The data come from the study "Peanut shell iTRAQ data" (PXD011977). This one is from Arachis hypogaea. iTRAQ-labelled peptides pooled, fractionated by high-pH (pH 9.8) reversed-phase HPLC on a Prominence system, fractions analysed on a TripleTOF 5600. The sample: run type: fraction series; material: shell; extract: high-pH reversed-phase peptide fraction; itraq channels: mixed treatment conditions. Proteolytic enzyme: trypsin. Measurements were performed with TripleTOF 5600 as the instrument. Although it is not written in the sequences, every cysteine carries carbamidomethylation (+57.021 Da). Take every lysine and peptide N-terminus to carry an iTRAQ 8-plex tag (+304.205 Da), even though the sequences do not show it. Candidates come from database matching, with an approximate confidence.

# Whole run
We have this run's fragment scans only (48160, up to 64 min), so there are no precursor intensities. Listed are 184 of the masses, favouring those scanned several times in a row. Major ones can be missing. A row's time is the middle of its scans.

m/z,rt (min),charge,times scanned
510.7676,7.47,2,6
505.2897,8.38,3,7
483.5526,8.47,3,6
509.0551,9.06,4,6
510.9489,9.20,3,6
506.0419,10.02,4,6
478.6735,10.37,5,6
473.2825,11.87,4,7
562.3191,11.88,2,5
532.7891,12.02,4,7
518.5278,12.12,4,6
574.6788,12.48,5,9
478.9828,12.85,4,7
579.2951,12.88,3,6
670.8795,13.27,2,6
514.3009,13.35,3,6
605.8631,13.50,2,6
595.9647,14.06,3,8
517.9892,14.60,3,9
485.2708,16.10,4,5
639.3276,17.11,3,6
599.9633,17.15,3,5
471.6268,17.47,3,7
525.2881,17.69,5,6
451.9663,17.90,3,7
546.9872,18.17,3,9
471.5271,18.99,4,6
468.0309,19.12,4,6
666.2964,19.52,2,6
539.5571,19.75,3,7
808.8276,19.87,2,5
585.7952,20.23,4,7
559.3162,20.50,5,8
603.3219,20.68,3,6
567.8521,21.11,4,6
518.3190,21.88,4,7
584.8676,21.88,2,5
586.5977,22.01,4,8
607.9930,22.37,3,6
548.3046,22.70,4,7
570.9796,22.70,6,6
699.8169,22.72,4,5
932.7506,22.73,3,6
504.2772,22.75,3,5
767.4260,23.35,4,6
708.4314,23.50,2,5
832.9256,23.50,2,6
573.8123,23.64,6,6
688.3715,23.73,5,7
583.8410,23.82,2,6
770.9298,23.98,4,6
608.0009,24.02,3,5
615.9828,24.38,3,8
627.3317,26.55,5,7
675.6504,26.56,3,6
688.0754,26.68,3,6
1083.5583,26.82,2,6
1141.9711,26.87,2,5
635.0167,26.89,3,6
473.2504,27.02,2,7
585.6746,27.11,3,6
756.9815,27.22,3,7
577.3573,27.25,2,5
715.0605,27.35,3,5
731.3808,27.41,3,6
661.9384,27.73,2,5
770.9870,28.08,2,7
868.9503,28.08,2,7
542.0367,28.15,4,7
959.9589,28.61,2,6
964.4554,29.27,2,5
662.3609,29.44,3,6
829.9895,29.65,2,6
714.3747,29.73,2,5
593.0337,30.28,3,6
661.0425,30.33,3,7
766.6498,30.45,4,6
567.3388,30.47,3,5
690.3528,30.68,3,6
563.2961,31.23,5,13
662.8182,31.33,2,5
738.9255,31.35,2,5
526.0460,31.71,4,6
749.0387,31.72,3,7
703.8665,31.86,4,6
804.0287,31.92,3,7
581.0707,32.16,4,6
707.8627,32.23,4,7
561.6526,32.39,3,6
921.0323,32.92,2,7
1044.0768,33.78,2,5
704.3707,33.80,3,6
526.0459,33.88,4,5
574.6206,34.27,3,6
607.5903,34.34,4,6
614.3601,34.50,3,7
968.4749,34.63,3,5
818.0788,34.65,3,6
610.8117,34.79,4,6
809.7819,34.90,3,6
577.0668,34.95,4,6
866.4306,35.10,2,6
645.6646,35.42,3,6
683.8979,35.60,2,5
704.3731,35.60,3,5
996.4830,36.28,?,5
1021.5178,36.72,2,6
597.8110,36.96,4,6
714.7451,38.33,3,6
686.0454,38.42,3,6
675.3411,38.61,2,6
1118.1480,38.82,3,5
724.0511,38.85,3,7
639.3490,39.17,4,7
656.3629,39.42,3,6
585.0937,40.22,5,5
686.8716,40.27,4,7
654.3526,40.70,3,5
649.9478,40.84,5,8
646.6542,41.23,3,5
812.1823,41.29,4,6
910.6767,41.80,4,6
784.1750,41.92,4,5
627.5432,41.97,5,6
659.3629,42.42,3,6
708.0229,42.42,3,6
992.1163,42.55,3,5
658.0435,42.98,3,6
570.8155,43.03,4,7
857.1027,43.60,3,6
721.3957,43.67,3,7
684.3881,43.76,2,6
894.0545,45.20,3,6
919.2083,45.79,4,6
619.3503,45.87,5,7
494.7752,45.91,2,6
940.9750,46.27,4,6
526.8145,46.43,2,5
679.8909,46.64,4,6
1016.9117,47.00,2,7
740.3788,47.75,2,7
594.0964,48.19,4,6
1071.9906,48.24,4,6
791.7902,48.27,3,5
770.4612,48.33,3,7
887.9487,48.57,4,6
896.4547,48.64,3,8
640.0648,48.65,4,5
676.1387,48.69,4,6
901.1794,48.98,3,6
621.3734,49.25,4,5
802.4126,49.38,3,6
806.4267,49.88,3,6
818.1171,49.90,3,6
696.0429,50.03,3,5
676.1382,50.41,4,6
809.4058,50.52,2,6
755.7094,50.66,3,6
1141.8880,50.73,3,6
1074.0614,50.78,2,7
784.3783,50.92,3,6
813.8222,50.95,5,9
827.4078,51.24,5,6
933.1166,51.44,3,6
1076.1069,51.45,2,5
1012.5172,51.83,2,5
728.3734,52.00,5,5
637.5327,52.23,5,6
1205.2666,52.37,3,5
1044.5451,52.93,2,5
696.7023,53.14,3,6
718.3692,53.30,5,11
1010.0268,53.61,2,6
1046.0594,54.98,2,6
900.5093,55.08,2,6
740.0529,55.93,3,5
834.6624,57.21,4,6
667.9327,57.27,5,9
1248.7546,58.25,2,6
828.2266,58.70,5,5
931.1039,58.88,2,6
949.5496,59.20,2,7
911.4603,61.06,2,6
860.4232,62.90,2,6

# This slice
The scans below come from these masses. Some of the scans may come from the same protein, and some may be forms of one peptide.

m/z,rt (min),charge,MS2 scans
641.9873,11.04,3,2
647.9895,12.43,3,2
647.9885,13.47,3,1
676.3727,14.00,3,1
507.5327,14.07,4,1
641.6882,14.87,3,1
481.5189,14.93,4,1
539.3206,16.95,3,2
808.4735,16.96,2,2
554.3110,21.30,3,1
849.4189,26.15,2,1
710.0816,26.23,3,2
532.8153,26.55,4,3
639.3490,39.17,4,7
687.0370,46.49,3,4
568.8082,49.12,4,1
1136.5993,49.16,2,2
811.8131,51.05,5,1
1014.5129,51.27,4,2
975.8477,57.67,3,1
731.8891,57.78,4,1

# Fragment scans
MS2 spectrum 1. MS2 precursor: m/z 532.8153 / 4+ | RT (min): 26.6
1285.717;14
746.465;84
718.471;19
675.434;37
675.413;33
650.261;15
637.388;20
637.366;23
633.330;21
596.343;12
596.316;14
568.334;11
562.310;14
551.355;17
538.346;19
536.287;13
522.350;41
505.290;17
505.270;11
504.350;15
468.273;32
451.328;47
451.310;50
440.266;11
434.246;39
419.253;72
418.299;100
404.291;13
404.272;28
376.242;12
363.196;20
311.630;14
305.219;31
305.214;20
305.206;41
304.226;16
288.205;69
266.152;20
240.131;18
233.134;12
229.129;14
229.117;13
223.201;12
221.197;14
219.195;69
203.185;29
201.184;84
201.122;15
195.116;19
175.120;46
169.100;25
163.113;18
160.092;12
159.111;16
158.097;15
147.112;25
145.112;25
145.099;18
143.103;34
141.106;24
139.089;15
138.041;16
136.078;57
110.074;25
Suggested sequence: LLSGAPPPAAAGALDAK (good, 90%)
Protein: Major facilitator superfamily (MFS) profile domain-containing protein (Ahy_A06g030758, A0A445CXA7)
Annotation:
  451.310 y1+
  522.350 y2+
  637.388 y3+
  1285.717 y11+
  418.299 b1+
  675.434 b4+
  746.465 b5+
  718.471 a5+

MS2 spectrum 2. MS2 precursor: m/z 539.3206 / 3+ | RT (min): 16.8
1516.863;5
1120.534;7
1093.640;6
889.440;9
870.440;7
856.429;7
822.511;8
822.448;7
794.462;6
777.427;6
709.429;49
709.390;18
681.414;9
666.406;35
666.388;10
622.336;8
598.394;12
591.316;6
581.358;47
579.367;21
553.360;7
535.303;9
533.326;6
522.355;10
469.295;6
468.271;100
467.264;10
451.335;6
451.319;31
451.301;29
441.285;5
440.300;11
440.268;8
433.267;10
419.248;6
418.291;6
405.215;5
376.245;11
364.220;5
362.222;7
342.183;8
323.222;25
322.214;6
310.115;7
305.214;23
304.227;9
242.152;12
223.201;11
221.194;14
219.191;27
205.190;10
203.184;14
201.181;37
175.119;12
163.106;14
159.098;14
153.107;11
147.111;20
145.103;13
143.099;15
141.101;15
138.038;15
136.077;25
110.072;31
Suggested sequence: YLQLQSGAK (firm, 99%)
Protein: Major facilitator superfamily (MFS) profile domain-containing protein (Ahy_A06g030758, A0A445CXA7)
Annotation:
  451.319 y1+
  522.355 y2+
  579.367 y3+
  666.406 y4+
  794.462 y5+
  468.271 b1+
  581.358 b2+
  709.429 b3+
  822.511 b4+
  777.427 y5-NH3+
  553.360 a2+
  681.414 a3+
  533.326 precursor-H2O+++
  136.077 imm Y
  305.214 intact tag

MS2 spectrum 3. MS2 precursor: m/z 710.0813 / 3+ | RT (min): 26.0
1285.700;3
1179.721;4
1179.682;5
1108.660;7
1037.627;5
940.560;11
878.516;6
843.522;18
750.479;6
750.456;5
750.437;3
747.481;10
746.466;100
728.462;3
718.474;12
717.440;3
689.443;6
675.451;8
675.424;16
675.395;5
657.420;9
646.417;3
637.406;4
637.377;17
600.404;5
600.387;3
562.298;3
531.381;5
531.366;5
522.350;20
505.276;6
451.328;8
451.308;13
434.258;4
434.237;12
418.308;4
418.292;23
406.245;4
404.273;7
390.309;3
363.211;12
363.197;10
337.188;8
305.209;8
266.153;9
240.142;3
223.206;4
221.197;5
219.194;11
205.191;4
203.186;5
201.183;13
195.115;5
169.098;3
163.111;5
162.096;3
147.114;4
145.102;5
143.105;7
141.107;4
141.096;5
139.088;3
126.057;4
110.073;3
The same neutral mass as scan 1, at another charge. The peaks in common include that scan's b1+, b4+, b5+, y1+, y2+ and y3+.
Suggested sequence: LLSGAPPPAAAGALDAK (firm, 99%)
Protein: Major facilitator superfamily (MFS) profile domain-containing protein (Ahy_A06g030758, A0A445CXA7)
Annotation:
  451.308 y1+
  522.350 y2+
  637.377 y3+
  750.456 y4+
  878.516 y6+
  418.292 b1+
  531.381 b2+
  675.424 b4+
  746.466 b5+
  843.522 b6+
  940.560 b7+
  1037.627 b8+
  1108.660 b9+
  1179.721 b10+
  600.404 b3-H2O+
  657.420 b4-H2O+
  728.462 b5-H2O+
  390.309 a1+
  718.474 a5+
  363.197 internal-APPP
  434.237 internal-PPPAA
  505.276 internal-PPPAAA
  305.209 intact tag

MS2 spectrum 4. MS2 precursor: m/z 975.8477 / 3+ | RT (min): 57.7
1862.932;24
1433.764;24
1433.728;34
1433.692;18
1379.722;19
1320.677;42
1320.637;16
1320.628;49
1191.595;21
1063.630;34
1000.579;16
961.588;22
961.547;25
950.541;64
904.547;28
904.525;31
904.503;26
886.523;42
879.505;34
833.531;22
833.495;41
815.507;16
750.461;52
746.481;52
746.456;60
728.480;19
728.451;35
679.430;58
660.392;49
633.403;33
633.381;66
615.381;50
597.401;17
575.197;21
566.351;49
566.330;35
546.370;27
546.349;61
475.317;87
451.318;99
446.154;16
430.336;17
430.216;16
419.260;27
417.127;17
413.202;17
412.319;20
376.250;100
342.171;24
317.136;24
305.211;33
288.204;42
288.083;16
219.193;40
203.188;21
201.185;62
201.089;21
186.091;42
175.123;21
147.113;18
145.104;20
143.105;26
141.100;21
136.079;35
Suggested sequence: AVASISAGN(+0.98)DELIGQMIAEAIDK (good, 95%)
Protein: RuBisCO large subunit-binding protein subunit alpha (Ahy_A03g016918, A0A445E4X3)
Annotation:
  451.318 y1+
  566.351 y2+
  679.430 y3+
  750.461 y4+
  879.505 y5+
  950.541 y6+
  1063.630 y7+
  376.250 b1+
  475.317 b2+
  546.349 b3+
  633.381 b4+
  746.481 b5+
  833.495 b6+
  904.547 b7+
  961.547 b8+
  1191.595 b10+
  1320.677 b11+
  1433.728 b12+
  1862.932 b16+
  615.381 b4-H2O+
  728.451 b5-H2O+
  815.507 b6-H2O+
  886.523 b7-H2O+
  288.083 internal-GN(+0.98)D
  417.127 internal-GN(+0.98)DE
  305.211 intact tag

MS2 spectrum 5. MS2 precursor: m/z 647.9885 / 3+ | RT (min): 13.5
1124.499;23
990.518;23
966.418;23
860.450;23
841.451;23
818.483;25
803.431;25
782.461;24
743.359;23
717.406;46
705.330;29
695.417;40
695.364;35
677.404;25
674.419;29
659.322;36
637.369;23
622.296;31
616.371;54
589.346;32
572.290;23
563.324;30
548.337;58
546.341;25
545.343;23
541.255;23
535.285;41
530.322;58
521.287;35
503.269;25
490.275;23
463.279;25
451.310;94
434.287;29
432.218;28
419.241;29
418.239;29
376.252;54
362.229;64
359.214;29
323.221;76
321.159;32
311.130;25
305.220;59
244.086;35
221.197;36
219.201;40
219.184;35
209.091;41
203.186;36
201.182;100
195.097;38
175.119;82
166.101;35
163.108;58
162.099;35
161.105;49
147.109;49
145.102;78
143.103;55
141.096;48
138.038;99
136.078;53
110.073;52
Suggested sequence: TN(+0.98)DSAGDGTTTASVLAR (fair, 75%)
Protein: RuBisCO large subunit-binding protein subunit alpha (Ahy_A03g016918, A0A445E4X3), if the peptide is right
Annotation:
  175.119 y1+
  545.343 y5+
  616.371 y6+
  359.214 y7++
  818.483 y8+
  521.287 b2+
  966.418 b7+
  1124.499 b9+
  503.269 b2-H2O+
  705.330 b4-H2O+

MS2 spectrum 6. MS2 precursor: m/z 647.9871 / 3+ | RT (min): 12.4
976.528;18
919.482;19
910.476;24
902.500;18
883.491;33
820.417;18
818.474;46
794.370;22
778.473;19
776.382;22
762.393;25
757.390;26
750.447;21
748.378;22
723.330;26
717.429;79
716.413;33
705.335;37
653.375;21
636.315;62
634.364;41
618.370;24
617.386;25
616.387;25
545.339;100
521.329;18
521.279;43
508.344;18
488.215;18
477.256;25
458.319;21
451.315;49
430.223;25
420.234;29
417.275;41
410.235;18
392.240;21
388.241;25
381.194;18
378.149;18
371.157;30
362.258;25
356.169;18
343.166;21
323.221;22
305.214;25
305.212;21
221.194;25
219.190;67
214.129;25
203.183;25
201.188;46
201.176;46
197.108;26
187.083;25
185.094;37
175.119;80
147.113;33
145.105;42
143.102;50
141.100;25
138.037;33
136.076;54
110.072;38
Suggested sequence: TN(+0.98)DSAGDGTTTASVLAR (firm, 98%)
Protein: RuBisCO large subunit-binding protein subunit alpha (Ahy_A03g016918, A0A445E4X3)
Annotation:
  175.119 y1+
  545.339 y5+
  616.387 y6+
  717.429 y7+
  818.474 y8+
  976.528 y10+
  521.279 b2+
  636.315 b3+
  794.370 b5+
  902.500 y9-NH3+
  705.335 b4-H2O+
  776.382 b5-H2O+
  305.214 intact tag

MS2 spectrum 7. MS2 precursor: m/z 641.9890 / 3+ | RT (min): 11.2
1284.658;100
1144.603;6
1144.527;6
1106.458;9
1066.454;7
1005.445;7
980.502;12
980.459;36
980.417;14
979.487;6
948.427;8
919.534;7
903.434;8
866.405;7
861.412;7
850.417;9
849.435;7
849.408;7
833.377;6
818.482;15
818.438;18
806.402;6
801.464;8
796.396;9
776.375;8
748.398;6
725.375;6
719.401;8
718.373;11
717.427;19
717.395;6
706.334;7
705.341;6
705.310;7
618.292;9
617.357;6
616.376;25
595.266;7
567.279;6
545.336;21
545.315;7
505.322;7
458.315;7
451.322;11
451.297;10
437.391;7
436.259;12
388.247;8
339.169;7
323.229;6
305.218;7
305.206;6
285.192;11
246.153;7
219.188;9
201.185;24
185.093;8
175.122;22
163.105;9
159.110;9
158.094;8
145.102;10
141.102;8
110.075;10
Against scan 6, the neutral mass is about 17.99 Da lighter. Shared peaks include scan 6's y1+, y5+, y6+, y7+ and y8+. Moved by the same mass: scan 6's b5+ to 776.375.
Suggested sequence: TN(-17.03)DSAGDGTTTASVLAR (fair, 70%)
Protein: RuBisCO large subunit-binding protein subunit alpha (Ahy_A03g016918, A0A445E4X3), if the peptide is right
Annotation:
  175.122 y1+
  246.153 y2+
  458.315 y4+
  545.336 y5+
  616.376 y6+
  717.427 y7+
  818.482 y8+
  919.534 y9+
  618.292 b3+
  705.341 b4+
  776.375 b5+
  948.427 b7+
  1005.445 b8+
  158.094 y1-NH3+

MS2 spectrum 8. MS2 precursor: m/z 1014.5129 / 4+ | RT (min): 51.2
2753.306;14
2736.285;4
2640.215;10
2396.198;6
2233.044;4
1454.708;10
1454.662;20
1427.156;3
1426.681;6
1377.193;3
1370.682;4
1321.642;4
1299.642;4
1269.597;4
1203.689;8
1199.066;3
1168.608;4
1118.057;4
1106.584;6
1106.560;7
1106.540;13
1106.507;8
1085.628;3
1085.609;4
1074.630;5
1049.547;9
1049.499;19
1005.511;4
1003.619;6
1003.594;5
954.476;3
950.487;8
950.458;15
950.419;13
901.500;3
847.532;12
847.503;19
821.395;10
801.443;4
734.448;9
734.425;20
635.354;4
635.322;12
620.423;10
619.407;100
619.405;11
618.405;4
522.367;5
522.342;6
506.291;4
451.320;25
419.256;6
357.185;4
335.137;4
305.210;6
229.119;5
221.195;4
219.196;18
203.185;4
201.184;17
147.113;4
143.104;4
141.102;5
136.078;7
Suggested sequence: NSEWEVGYNAMTDKYENLVEAGVIDPAK (firm, 99%)
Protein: RuBisCO large subunit-binding protein subunit alpha (Ahy_A03g016918, A0A445E4X3)
Annotation:
  451.320 y1+
  619.407 y3+
  734.425 y4+
  847.532 y5+
  1003.619 y7+
  1074.630 y8+
  1203.689 y9+
  419.256 b1+
  506.291 b2+
  635.322 b3+
  821.395 b4+
  950.458 b5+
  1106.540 b7+
  1269.597 b8+
  1454.708 b10+
  1199.066 b15++
  2640.215 b17+
  2753.306 b18+
  1377.193 b18++
  1426.681 b19++
  2736.285 b18-NH3+
  229.119 internal-EV
  335.137 internal-GYN
  136.078 imm Y
  305.210 intact tag

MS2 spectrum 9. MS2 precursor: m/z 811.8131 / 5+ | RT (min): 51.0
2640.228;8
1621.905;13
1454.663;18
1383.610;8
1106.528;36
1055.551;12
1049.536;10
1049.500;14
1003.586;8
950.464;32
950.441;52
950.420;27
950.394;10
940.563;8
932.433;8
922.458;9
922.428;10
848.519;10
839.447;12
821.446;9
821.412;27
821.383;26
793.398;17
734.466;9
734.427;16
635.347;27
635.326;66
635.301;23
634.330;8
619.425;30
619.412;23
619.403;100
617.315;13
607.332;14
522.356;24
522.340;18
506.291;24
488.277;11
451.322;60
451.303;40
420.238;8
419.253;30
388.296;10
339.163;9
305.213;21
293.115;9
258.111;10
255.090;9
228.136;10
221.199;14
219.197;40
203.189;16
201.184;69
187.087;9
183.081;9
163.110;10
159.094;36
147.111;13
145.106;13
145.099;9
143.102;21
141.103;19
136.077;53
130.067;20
Same neutral mass as scan 8, at another charge and at about the same time. The peaks in common include that scan's b3+, b4+, b5+, b7+, b17+, y1+, y3+ and y4+.
Suggested sequence: NSEWEVGYNAMTDKYENLVEAGVIDPAK (good, 90%)
Protein: RuBisCO large subunit-binding protein subunit alpha (Ahy_A03g016918, A0A445E4X3)
Annotation:
  451.322 y1+
  522.356 y2+
  619.412 y3+
  734.427 y4+
  1003.586 y7+
  419.253 b1+
  506.291 b2+
  635.326 b3+
  821.412 b4+
  950.441 b5+
  1049.536 b6+
  1106.528 b7+
  1454.663 b10+
  2640.228 b17+
  821.446 y13-NH3++
  488.277 b2-H2O+
  617.315 b3-H2O+
  932.433 b5-H2O+
  607.332 a3+
  922.458 a5+
  839.447 internal-KYEN
  136.077 imm Y
  159.094 imm W
  305.213 intact tag

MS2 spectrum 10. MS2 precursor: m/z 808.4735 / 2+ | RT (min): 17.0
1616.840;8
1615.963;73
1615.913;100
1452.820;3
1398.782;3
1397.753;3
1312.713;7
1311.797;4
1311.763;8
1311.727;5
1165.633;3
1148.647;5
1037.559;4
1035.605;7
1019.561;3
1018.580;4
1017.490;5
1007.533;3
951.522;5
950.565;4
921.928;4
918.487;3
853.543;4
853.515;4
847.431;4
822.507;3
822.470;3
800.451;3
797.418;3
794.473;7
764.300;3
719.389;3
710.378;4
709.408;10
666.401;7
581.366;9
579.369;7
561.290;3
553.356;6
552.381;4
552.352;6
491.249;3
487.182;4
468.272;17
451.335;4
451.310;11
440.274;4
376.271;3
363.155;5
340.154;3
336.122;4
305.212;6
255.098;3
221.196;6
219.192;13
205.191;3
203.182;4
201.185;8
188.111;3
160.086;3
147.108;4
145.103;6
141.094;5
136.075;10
Same neutral mass as scan 2, at another charge and at about the same time. Shared peaks include scan 2's b1+, b2+, b4+, y1+, y3+, y4+ and y5+.
Suggested sequence: YLQLQSGAK (firm, 99%)
Protein: Major facilitator superfamily (MFS) profile domain-containing protein (Ahy_A06g030758, A0A445CXA7)
Annotation:
  451.310 y1+
  579.369 y3+
  666.401 y4+
  794.473 y5+
  1035.605 y7+
  468.272 b1+
  581.366 b2+
  709.408 b3+
  822.507 b4+
  950.565 b5+
  1165.633 b8+
  1018.580 y7-NH3+
  1019.561 b6-H2O+
  1148.647 b8-NH3+
  440.274 a1+
  553.356 a2+
  136.075 imm Y
  305.212 intact tag

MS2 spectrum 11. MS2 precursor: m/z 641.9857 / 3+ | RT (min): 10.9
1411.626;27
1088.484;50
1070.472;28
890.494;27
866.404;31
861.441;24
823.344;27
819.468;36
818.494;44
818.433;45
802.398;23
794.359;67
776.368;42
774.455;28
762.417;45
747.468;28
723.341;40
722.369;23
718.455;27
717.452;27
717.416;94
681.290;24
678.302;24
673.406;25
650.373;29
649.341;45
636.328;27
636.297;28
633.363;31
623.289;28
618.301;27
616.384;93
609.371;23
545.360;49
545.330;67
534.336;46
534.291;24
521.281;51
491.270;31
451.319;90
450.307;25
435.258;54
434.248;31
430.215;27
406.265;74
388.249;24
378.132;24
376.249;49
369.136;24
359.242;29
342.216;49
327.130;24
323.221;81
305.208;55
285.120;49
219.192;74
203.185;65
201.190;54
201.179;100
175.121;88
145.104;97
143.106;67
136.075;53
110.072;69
Suggested sequence: TN(-17.03)DSAGDGTTTASVLAR (speculative, 35%)
Protein: RuBisCO large subunit-binding protein subunit alpha (Ahy_A03g016918, A0A445E4X3), if the peptide is right
Annotation:
  175.121 y1+
  359.242 y3+
  616.384 y6+
  717.416 y7+
  818.494 y8+
  406.265 b1+
  618.301 b3+
  776.368 b5+
  342.216 y3-NH3+
  1088.484 b9-H2O+
  636.328 precursor-NH3+++

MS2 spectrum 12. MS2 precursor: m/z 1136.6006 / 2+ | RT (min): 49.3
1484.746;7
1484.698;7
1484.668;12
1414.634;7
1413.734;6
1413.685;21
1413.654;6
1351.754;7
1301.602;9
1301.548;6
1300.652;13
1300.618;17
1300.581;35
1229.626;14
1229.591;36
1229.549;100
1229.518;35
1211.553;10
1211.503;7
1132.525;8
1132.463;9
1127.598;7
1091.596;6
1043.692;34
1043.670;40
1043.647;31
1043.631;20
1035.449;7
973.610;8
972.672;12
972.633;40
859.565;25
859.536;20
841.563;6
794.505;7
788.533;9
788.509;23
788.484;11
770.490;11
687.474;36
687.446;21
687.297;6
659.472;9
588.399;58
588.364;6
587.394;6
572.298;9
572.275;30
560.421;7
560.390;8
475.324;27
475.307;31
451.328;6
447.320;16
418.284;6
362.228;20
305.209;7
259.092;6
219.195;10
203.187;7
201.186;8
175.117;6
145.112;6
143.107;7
Suggested sequence: GLLVTAIAPPGSGFDFYSR (firm, 99%)
Protein: Isomerase (Ahy_A02g006096, A0A445E971)
Annotation:
  175.117 y1+
  572.275 y4+
  687.297 y5+
  1035.449 y9+
  1132.525 y10+
  1229.549 y11+
  1300.581 y12+
  1413.685 y13+
  1484.698 y14+
  362.228 b1+
  475.324 b2+
  588.399 b3+
  687.474 b4+
  788.509 b5+
  859.565 b6+
  972.633 b7+
  1043.670 b8+
  1211.553 y11-H2O+
  770.490 b5-H2O+
  447.320 a2+
  659.472 a4+
  1127.598 precursor-H2O++
  305.209 intact tag

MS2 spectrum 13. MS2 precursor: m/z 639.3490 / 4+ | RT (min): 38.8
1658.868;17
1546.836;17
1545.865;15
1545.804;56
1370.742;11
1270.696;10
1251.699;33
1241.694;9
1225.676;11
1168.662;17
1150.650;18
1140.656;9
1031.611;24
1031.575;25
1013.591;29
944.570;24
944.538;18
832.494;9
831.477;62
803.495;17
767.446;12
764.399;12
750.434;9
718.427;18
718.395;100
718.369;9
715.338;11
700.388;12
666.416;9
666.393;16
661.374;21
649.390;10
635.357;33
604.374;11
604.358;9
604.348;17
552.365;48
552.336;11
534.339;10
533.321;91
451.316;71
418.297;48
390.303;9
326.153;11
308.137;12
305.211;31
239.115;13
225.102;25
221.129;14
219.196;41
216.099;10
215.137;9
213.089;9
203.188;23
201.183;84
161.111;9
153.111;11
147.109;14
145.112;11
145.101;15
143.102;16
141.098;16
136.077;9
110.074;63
Suggested sequence: LDAGGILSHTFELETNTK (firm, 99%)
Protein: Translocon-associated protein subunit beta (Ahy_A06g029562, A0A445CTT8)
Annotation:
  451.316 y1+
  552.365 y2+
  666.416 y3+
  767.446 y4+
  418.297 b1+
  533.321 b2+
  604.358 b3+
  661.374 b4+
  718.395 b5+
  831.477 b6+
  944.570 b7+
  1031.611 b8+
  1168.662 b9+
  635.357 b10++
  1545.804 b12+
  649.390 y3-NH3+
  750.434 y4-NH3+
  700.388 b5-H2O+
  1013.591 b8-H2O+
  1150.650 b9-H2O+
  1251.699 b10-H2O+
  764.399 b12-H2O++
  390.303 a1+
  803.495 a6+
  1140.656 a9+
  239.115 internal-HT
  110.074 imm H
  305.211 intact tag

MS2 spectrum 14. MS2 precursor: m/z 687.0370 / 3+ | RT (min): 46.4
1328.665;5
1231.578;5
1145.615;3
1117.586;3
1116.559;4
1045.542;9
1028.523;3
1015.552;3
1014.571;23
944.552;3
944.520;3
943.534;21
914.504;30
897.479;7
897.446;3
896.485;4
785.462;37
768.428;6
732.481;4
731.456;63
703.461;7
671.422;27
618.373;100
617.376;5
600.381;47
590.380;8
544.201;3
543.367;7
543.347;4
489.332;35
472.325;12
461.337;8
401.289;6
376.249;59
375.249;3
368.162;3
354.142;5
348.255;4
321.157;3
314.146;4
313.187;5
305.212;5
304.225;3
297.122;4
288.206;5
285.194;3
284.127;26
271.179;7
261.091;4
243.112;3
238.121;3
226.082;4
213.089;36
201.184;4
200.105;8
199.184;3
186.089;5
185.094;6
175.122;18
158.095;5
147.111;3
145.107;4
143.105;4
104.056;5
Suggested sequence: AIELPDAMENAGAALIR (firm, 99%)
Protein: RuBisCO large subunit-binding protein subunit alpha (Ahy_A03g016918, A0A445E4X3)
Annotation:
  175.122 y1+
  288.206 y2+
  401.289 y3+
  472.325 y4+
  543.367 y5+
  600.381 y6+
  671.422 y7+
  785.462 y8+
  914.504 y9+
  1045.542 y10+
  1328.665 y13+
  376.249 b1+
  489.332 b2+
  618.373 b3+
  731.456 b4+
  943.534 b6+
  1014.571 b7+
  1145.615 b8+
  158.095 y1-NH3+
  271.179 y2-NH3+
  768.428 y8-NH3+
  896.485 y9-H2O+
  897.479 y9-NH3+
  1028.523 y10-NH3+
  348.255 a1+
  461.337 a2+
  590.380 a3+
  703.461 a4+
  186.089 internal-NA
  261.091 internal-ME
  313.187 internal-GAAL
  314.146 internal-NAGA
  104.056 imm M
  305.212 intact tag

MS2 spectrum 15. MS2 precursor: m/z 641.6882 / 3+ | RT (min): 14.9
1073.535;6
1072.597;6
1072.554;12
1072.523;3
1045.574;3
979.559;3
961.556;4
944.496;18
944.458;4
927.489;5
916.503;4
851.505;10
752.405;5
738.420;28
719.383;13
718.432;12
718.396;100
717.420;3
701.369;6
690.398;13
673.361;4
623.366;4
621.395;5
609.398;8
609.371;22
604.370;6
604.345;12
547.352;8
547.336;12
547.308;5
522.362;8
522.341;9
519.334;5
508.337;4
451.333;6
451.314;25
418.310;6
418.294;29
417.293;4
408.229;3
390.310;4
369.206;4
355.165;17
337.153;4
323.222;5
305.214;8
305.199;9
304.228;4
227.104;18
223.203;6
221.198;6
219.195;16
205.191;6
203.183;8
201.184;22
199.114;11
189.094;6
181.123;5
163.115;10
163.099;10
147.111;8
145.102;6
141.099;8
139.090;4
Suggested sequence: IEGNPEQIESAK (firm, 99%)
Protein: Major facilitator superfamily (MFS) profile domain-containing protein (Ahy_A06g030758, A0A445CXA7)
Annotation:
  451.314 y1+
  522.362 y2+
  609.398 y3+
  305.199 y3++
  738.420 y4+
  851.505 y5+
  979.559 y6+
  418.294 b1+
  547.336 b2+
  604.370 b3+
  718.396 b4+
  944.496 b6+
  1072.554 b7+
  961.556 y6-H2O+
  701.369 b4-NH3+
  927.489 b6-NH3+
  519.334 a2+
  916.503 a6+
  227.104 internal-PE

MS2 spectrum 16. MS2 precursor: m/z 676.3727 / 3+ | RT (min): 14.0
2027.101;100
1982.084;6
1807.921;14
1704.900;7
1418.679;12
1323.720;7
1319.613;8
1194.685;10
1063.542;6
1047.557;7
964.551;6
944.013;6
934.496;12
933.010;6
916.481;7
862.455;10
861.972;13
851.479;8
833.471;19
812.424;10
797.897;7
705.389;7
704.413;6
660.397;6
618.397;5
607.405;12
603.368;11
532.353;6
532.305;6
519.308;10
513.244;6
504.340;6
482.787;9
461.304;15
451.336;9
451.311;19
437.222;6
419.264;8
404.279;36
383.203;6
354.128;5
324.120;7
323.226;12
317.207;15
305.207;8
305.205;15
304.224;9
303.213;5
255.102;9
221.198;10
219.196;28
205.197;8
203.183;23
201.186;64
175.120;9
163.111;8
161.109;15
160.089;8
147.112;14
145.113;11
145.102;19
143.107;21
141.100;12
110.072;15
Suggested sequence: VGAATETELEDRK (firm, 99%)
Protein: RuBisCO large subunit-binding protein subunit alpha (Ahy_A03g016918, A0A445E4X3)
Annotation:
  451.311 y1+
  607.405 y2+
  851.479 y4+
  964.551 y5+
  482.787 y5++
  1194.685 y7+
  1323.720 y8+
  812.424 y12++
  404.279 b1+
  461.304 b2+
  603.368 b4+
  704.413 b5+
  833.471 b6+
  934.496 b7+
  1063.542 b8+
  916.481 b7-H2O+
  504.340 a3+
  2027.101 precursor+

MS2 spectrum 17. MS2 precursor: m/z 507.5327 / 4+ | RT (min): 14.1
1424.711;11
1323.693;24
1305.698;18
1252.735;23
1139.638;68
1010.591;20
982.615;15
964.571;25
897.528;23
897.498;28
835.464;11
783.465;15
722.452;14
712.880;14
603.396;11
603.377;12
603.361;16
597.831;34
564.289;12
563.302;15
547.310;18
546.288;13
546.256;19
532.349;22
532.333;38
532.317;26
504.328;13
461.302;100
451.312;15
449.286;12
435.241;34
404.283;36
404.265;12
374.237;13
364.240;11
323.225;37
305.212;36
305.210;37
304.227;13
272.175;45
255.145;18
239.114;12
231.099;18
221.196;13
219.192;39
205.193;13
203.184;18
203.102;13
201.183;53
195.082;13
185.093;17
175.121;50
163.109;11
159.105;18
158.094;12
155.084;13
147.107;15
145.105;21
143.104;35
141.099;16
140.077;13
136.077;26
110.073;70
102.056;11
The same neutral mass as scan 16, at another charge and at about the same time. Shared peaks include that scan's b1+, b2+, b4+, y1+, y5+ and y8+.
Suggested sequence: VGAATETELEDRK (firm, 99%)
Protein: RuBisCO large subunit-binding protein subunit alpha (Ahy_A03g016918, A0A445E4X3)
Annotation:
  451.312 y1+
  722.452 y3+
  964.571 y5+
  547.310 y6++
  597.831 y7++
  1323.693 y8+
  712.880 y9++
  404.283 b1+
  461.302 b2+
  532.333 b3+
  603.377 b4+
  1305.698 b10+
  102.056 imm E
  305.212 intact tag

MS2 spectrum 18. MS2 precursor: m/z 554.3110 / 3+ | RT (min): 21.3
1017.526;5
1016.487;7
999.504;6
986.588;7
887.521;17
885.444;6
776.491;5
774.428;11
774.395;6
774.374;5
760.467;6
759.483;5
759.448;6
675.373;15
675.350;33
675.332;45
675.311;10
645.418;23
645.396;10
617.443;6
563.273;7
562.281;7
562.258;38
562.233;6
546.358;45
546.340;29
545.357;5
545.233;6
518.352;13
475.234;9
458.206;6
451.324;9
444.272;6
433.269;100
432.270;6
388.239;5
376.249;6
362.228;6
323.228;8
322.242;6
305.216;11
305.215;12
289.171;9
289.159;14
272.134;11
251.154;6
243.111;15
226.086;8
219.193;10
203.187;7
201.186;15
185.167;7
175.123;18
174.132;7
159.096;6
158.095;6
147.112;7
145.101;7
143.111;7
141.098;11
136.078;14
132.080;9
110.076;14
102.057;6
Suggested sequence: QLVNQVISGENR (firm, 99%)
Protein: Major facilitator superfamily (MFS) profile domain-containing protein (Ahy_A06g030758, A0A445CXA7)
Annotation:
  289.159 y2+
  475.234 y4+
  562.258 y5+
  675.350 y6+
  774.395 y7+
  1016.487 y9+
  433.269 b1+
  546.358 b2+
  645.418 b3+
  759.448 b4+
  887.521 b5+
  986.588 b6+
  158.095 y1-NH3+
  272.134 y2-NH3+
  458.206 y4-NH3+
  545.233 y5-NH3+
  885.444 y8-NH3+
  999.504 y9-NH3+
  518.352 a2+

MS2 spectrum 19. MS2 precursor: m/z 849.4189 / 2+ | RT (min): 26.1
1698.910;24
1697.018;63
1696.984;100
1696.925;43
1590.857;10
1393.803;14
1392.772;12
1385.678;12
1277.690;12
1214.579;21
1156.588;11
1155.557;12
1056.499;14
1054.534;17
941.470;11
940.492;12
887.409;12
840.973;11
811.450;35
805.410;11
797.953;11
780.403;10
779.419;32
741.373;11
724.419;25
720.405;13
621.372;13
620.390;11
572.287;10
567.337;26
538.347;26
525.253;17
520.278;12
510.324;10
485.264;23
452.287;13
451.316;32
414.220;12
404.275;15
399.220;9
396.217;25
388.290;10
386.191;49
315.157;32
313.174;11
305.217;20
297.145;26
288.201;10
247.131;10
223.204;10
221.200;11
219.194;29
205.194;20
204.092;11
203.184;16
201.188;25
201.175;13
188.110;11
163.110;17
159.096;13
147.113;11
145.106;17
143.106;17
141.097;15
Suggested sequence: no confident match

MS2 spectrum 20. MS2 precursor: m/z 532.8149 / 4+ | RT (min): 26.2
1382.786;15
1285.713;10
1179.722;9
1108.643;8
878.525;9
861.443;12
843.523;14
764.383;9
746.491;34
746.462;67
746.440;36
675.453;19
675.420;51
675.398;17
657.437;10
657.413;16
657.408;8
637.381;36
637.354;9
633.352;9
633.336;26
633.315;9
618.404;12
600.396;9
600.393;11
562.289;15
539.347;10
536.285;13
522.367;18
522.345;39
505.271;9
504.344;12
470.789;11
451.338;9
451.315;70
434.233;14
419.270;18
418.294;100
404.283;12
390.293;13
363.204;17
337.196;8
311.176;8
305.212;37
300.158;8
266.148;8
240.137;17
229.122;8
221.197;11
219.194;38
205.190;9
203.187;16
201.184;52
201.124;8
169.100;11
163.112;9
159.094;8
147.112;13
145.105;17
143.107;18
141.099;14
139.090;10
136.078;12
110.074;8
The same precursor as scan 1 and at about the same time. Recurring here: scan 1's b1+, b4+, b5+, y1+, y2+, y3+ and y11+.
Suggested sequence: LLSGAPPPAAAGALDAK (firm, 99%)
Protein: Major facilitator superfamily (MFS) profile domain-containing protein (Ahy_A06g030758, A0A445CXA7)
Annotation:
  451.315 y1+
  522.345 y2+
  637.381 y3+
  878.525 y6+
  1285.713 y11+
  1382.786 y12+
  418.294 b1+
  618.404 b3+
  675.420 b4+
  746.462 b5+
  843.523 b6+
  1108.643 b9+
  1179.722 b10+
  504.344 y2-H2O+
  600.396 b3-H2O+
  657.413 b4-H2O+
  390.293 a1+
  266.148 internal-APP
  505.271 internal-PPPAAA
  305.212 intact tag

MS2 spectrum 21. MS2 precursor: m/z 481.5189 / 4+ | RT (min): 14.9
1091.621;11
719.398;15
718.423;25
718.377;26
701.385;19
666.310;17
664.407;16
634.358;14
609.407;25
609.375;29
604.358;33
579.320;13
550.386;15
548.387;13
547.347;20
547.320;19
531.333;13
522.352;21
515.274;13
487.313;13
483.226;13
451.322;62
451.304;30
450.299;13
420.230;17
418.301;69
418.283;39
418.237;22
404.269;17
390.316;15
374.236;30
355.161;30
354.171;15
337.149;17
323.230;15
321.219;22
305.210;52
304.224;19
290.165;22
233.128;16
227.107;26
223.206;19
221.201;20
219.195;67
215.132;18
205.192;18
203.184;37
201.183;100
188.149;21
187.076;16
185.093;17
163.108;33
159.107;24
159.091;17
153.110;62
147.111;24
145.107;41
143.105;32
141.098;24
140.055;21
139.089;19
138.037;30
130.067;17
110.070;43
Same neutral mass as scan 15, in a different charge state and at about the same time. Shared peaks include scan 15's b1+, b2+, b3+, y1+ and y2+.
Suggested sequence: IEGNPEQIESAK (good, 95%)
Protein: Major facilitator superfamily (MFS) profile domain-containing protein (Ahy_A06g030758, A0A445CXA7)
Annotation:
  451.322 y1+
  522.352 y2+
  609.375 y3+
  418.301 b1+
  547.347 b2+
  604.358 b3+
  701.385 b4-NH3+

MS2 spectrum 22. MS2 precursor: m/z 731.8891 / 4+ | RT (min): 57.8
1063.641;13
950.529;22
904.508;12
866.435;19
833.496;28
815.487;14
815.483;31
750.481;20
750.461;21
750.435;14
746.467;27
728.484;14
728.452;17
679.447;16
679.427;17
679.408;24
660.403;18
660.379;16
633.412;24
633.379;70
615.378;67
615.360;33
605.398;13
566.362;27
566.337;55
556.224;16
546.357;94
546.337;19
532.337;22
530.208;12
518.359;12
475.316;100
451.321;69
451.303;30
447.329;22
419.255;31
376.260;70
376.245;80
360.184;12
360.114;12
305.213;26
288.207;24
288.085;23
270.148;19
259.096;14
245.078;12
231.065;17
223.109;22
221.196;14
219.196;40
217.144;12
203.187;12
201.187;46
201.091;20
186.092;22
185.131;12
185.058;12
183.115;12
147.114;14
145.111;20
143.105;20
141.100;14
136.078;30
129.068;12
Relative to scan 4, this peptide measures about 0.99 Da lighter. The peaks in common include scan 4's b5+, b6+, y1+, y2+, y3+, y4+, y6+ and y7+.
Suggested sequence: AVASISAGNDELIGQMIAEAIDK (firm, 99%)
Protein: RuBisCO large subunit-binding protein subunit alpha (Ahy_A03g016918, A0A445E4X3)
Annotation:
  451.321 y1+
  566.337 y2+
  679.427 y3+
  750.461 y4+
  950.529 y6+
  1063.641 y7+
  376.245 b1+
  475.316 b2+
  546.357 b3+
  633.379 b4+
  746.467 b5+
  833.496 b6+
  615.378 b4-H2O+
  728.452 b5-H2O+
  815.487 b6-H2O+
  447.329 a2+
  518.359 a3+
  305.213 intact tag

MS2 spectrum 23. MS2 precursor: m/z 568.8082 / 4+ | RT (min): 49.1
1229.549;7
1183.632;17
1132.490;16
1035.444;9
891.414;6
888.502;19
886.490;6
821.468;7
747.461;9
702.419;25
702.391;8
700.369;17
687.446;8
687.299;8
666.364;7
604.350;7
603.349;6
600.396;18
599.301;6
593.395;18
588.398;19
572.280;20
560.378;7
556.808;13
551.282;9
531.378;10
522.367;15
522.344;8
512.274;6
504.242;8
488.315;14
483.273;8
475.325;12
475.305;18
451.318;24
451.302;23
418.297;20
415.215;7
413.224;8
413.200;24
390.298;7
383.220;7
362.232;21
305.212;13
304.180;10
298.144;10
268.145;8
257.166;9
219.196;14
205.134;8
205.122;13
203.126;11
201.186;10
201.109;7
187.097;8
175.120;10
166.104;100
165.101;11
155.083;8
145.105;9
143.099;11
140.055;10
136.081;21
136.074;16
The same neutral mass as scan 12, in a different charge state and at about the same time. The peaks in common include scan 12's b1+, b2+, b3+, y1+, y4+, y5+, y9+ and y11+.
Suggested sequence: GLLVTAIAPPGSGFDFYSR (firm, 99%)
Protein: Isomerase (Ahy_A02g006096, A0A445E971)
Annotation:
  175.120 y1+
  572.280 y4+
  687.299 y5+
  891.414 y7+
  1035.444 y9+
  1132.490 y10+
  1229.549 y11+
  362.232 b1+
  475.325 b2+
  588.398 b3+
  136.074 imm Y
  305.212 intact tag

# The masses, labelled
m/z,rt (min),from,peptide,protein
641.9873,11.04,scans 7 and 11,TN(-17.03)DSAGDGTTTASVLAR (uncertain),"RuBisCO large subunit-binding protein subunit alpha (A0A445E4X3), if the peptide is right"
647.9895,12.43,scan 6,TN(+0.98)DSAGDGTTTASVLAR,RuBisCO large subunit-binding protein subunit alpha (A0A445E4X3)
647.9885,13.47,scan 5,TN(+0.98)DSAGDGTTTASVLAR (uncertain),"RuBisCO large subunit-binding protein subunit alpha (A0A445E4X3), if the peptide is right"
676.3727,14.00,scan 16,VGAATETELEDRK,RuBisCO large subunit-binding protein subunit alpha (A0A445E4X3)
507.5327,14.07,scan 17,VGAATETELEDRK,RuBisCO large subunit-binding protein subunit alpha (A0A445E4X3)
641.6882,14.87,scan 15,IEGNPEQIESAK,Major facilitator superfamily (MFS) profile domain-containing protein (A0A445CXA7)
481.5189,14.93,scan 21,IEGNPEQIESAK,Major facilitator superfamily (MFS) profile domain-containing protein (A0A445CXA7)
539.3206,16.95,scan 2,YLQLQSGAK,Major facilitator superfamily (MFS) profile domain-containing protein (A0A445CXA7)
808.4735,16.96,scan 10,YLQLQSGAK,Major facilitator superfamily (MFS) profile domain-containing protein (A0A445CXA7)
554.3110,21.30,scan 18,QLVNQVISGENR,Major facilitator superfamily (MFS) profile domain-containing protein (A0A445CXA7)
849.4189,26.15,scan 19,unassigned,-
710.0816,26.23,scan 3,LLSGAPPPAAAGALDAK,Major facilitator superfamily (MFS) profile domain-containing protein (A0A445CXA7)
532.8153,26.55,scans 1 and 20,LLSGAPPPAAAGALDAK,Major facilitator superfamily (MFS) profile domain-containing protein (A0A445CXA7)
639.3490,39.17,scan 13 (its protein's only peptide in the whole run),LDAGGILSHTFELETNTK,Translocon-associated protein subunit beta (A0A445CTT8) (rests on one peptide)
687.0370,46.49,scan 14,AIELPDAMENAGAALIR,RuBisCO large subunit-binding protein subunit alpha (A0A445E4X3)
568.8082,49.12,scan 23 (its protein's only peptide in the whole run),GLLVTAIAPPGSGFDFYSR,Isomerase (A0A445E971) (rests on one peptide)
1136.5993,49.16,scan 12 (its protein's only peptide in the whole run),GLLVTAIAPPGSGFDFYSR,Isomerase (A0A445E971) (rests on one peptide)
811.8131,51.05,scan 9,NSEWEVGYNAMTDKYENLVEAGVIDPAK,RuBisCO large subunit-binding protein subunit alpha (A0A445E4X3)
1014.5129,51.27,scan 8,NSEWEVGYNAMTDKYENLVEAGVIDPAK,RuBisCO large subunit-binding protein subunit alpha (A0A445E4X3)
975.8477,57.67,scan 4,AVASISAGN(+0.98)DELIGQMIAEAIDK,RuBisCO large subunit-binding protein subunit alpha (A0A445E4X3)
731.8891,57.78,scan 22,AVASISAGNDELIGQMIAEAIDK,RuBisCO large subunit-binding protein subunit alpha (A0A445E4X3)

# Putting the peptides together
- Scans 1, 2, 3, 10, 15, 18, 20 and 21: 4 peptides of Major facilitator superfamily (MFS) profile domain-containing protein (Ahy_A06g030758, A0A445CXA7). These scans cover residues 68-84, 149-157 and 270-293 of its 1181 residues.
- Scans 4, 6, 8, 9, 14, 16, 17 and 22: 5 peptides of RuBisCO large subunit-binding protein subunit alpha (Ahy_A03g016918, A0A445E4X3). These scans cover residues 175-191, 197-213, 262-284, 497-509 and 589-616 of its 658 residues. Scans 5, 7 and 11 may belong here too.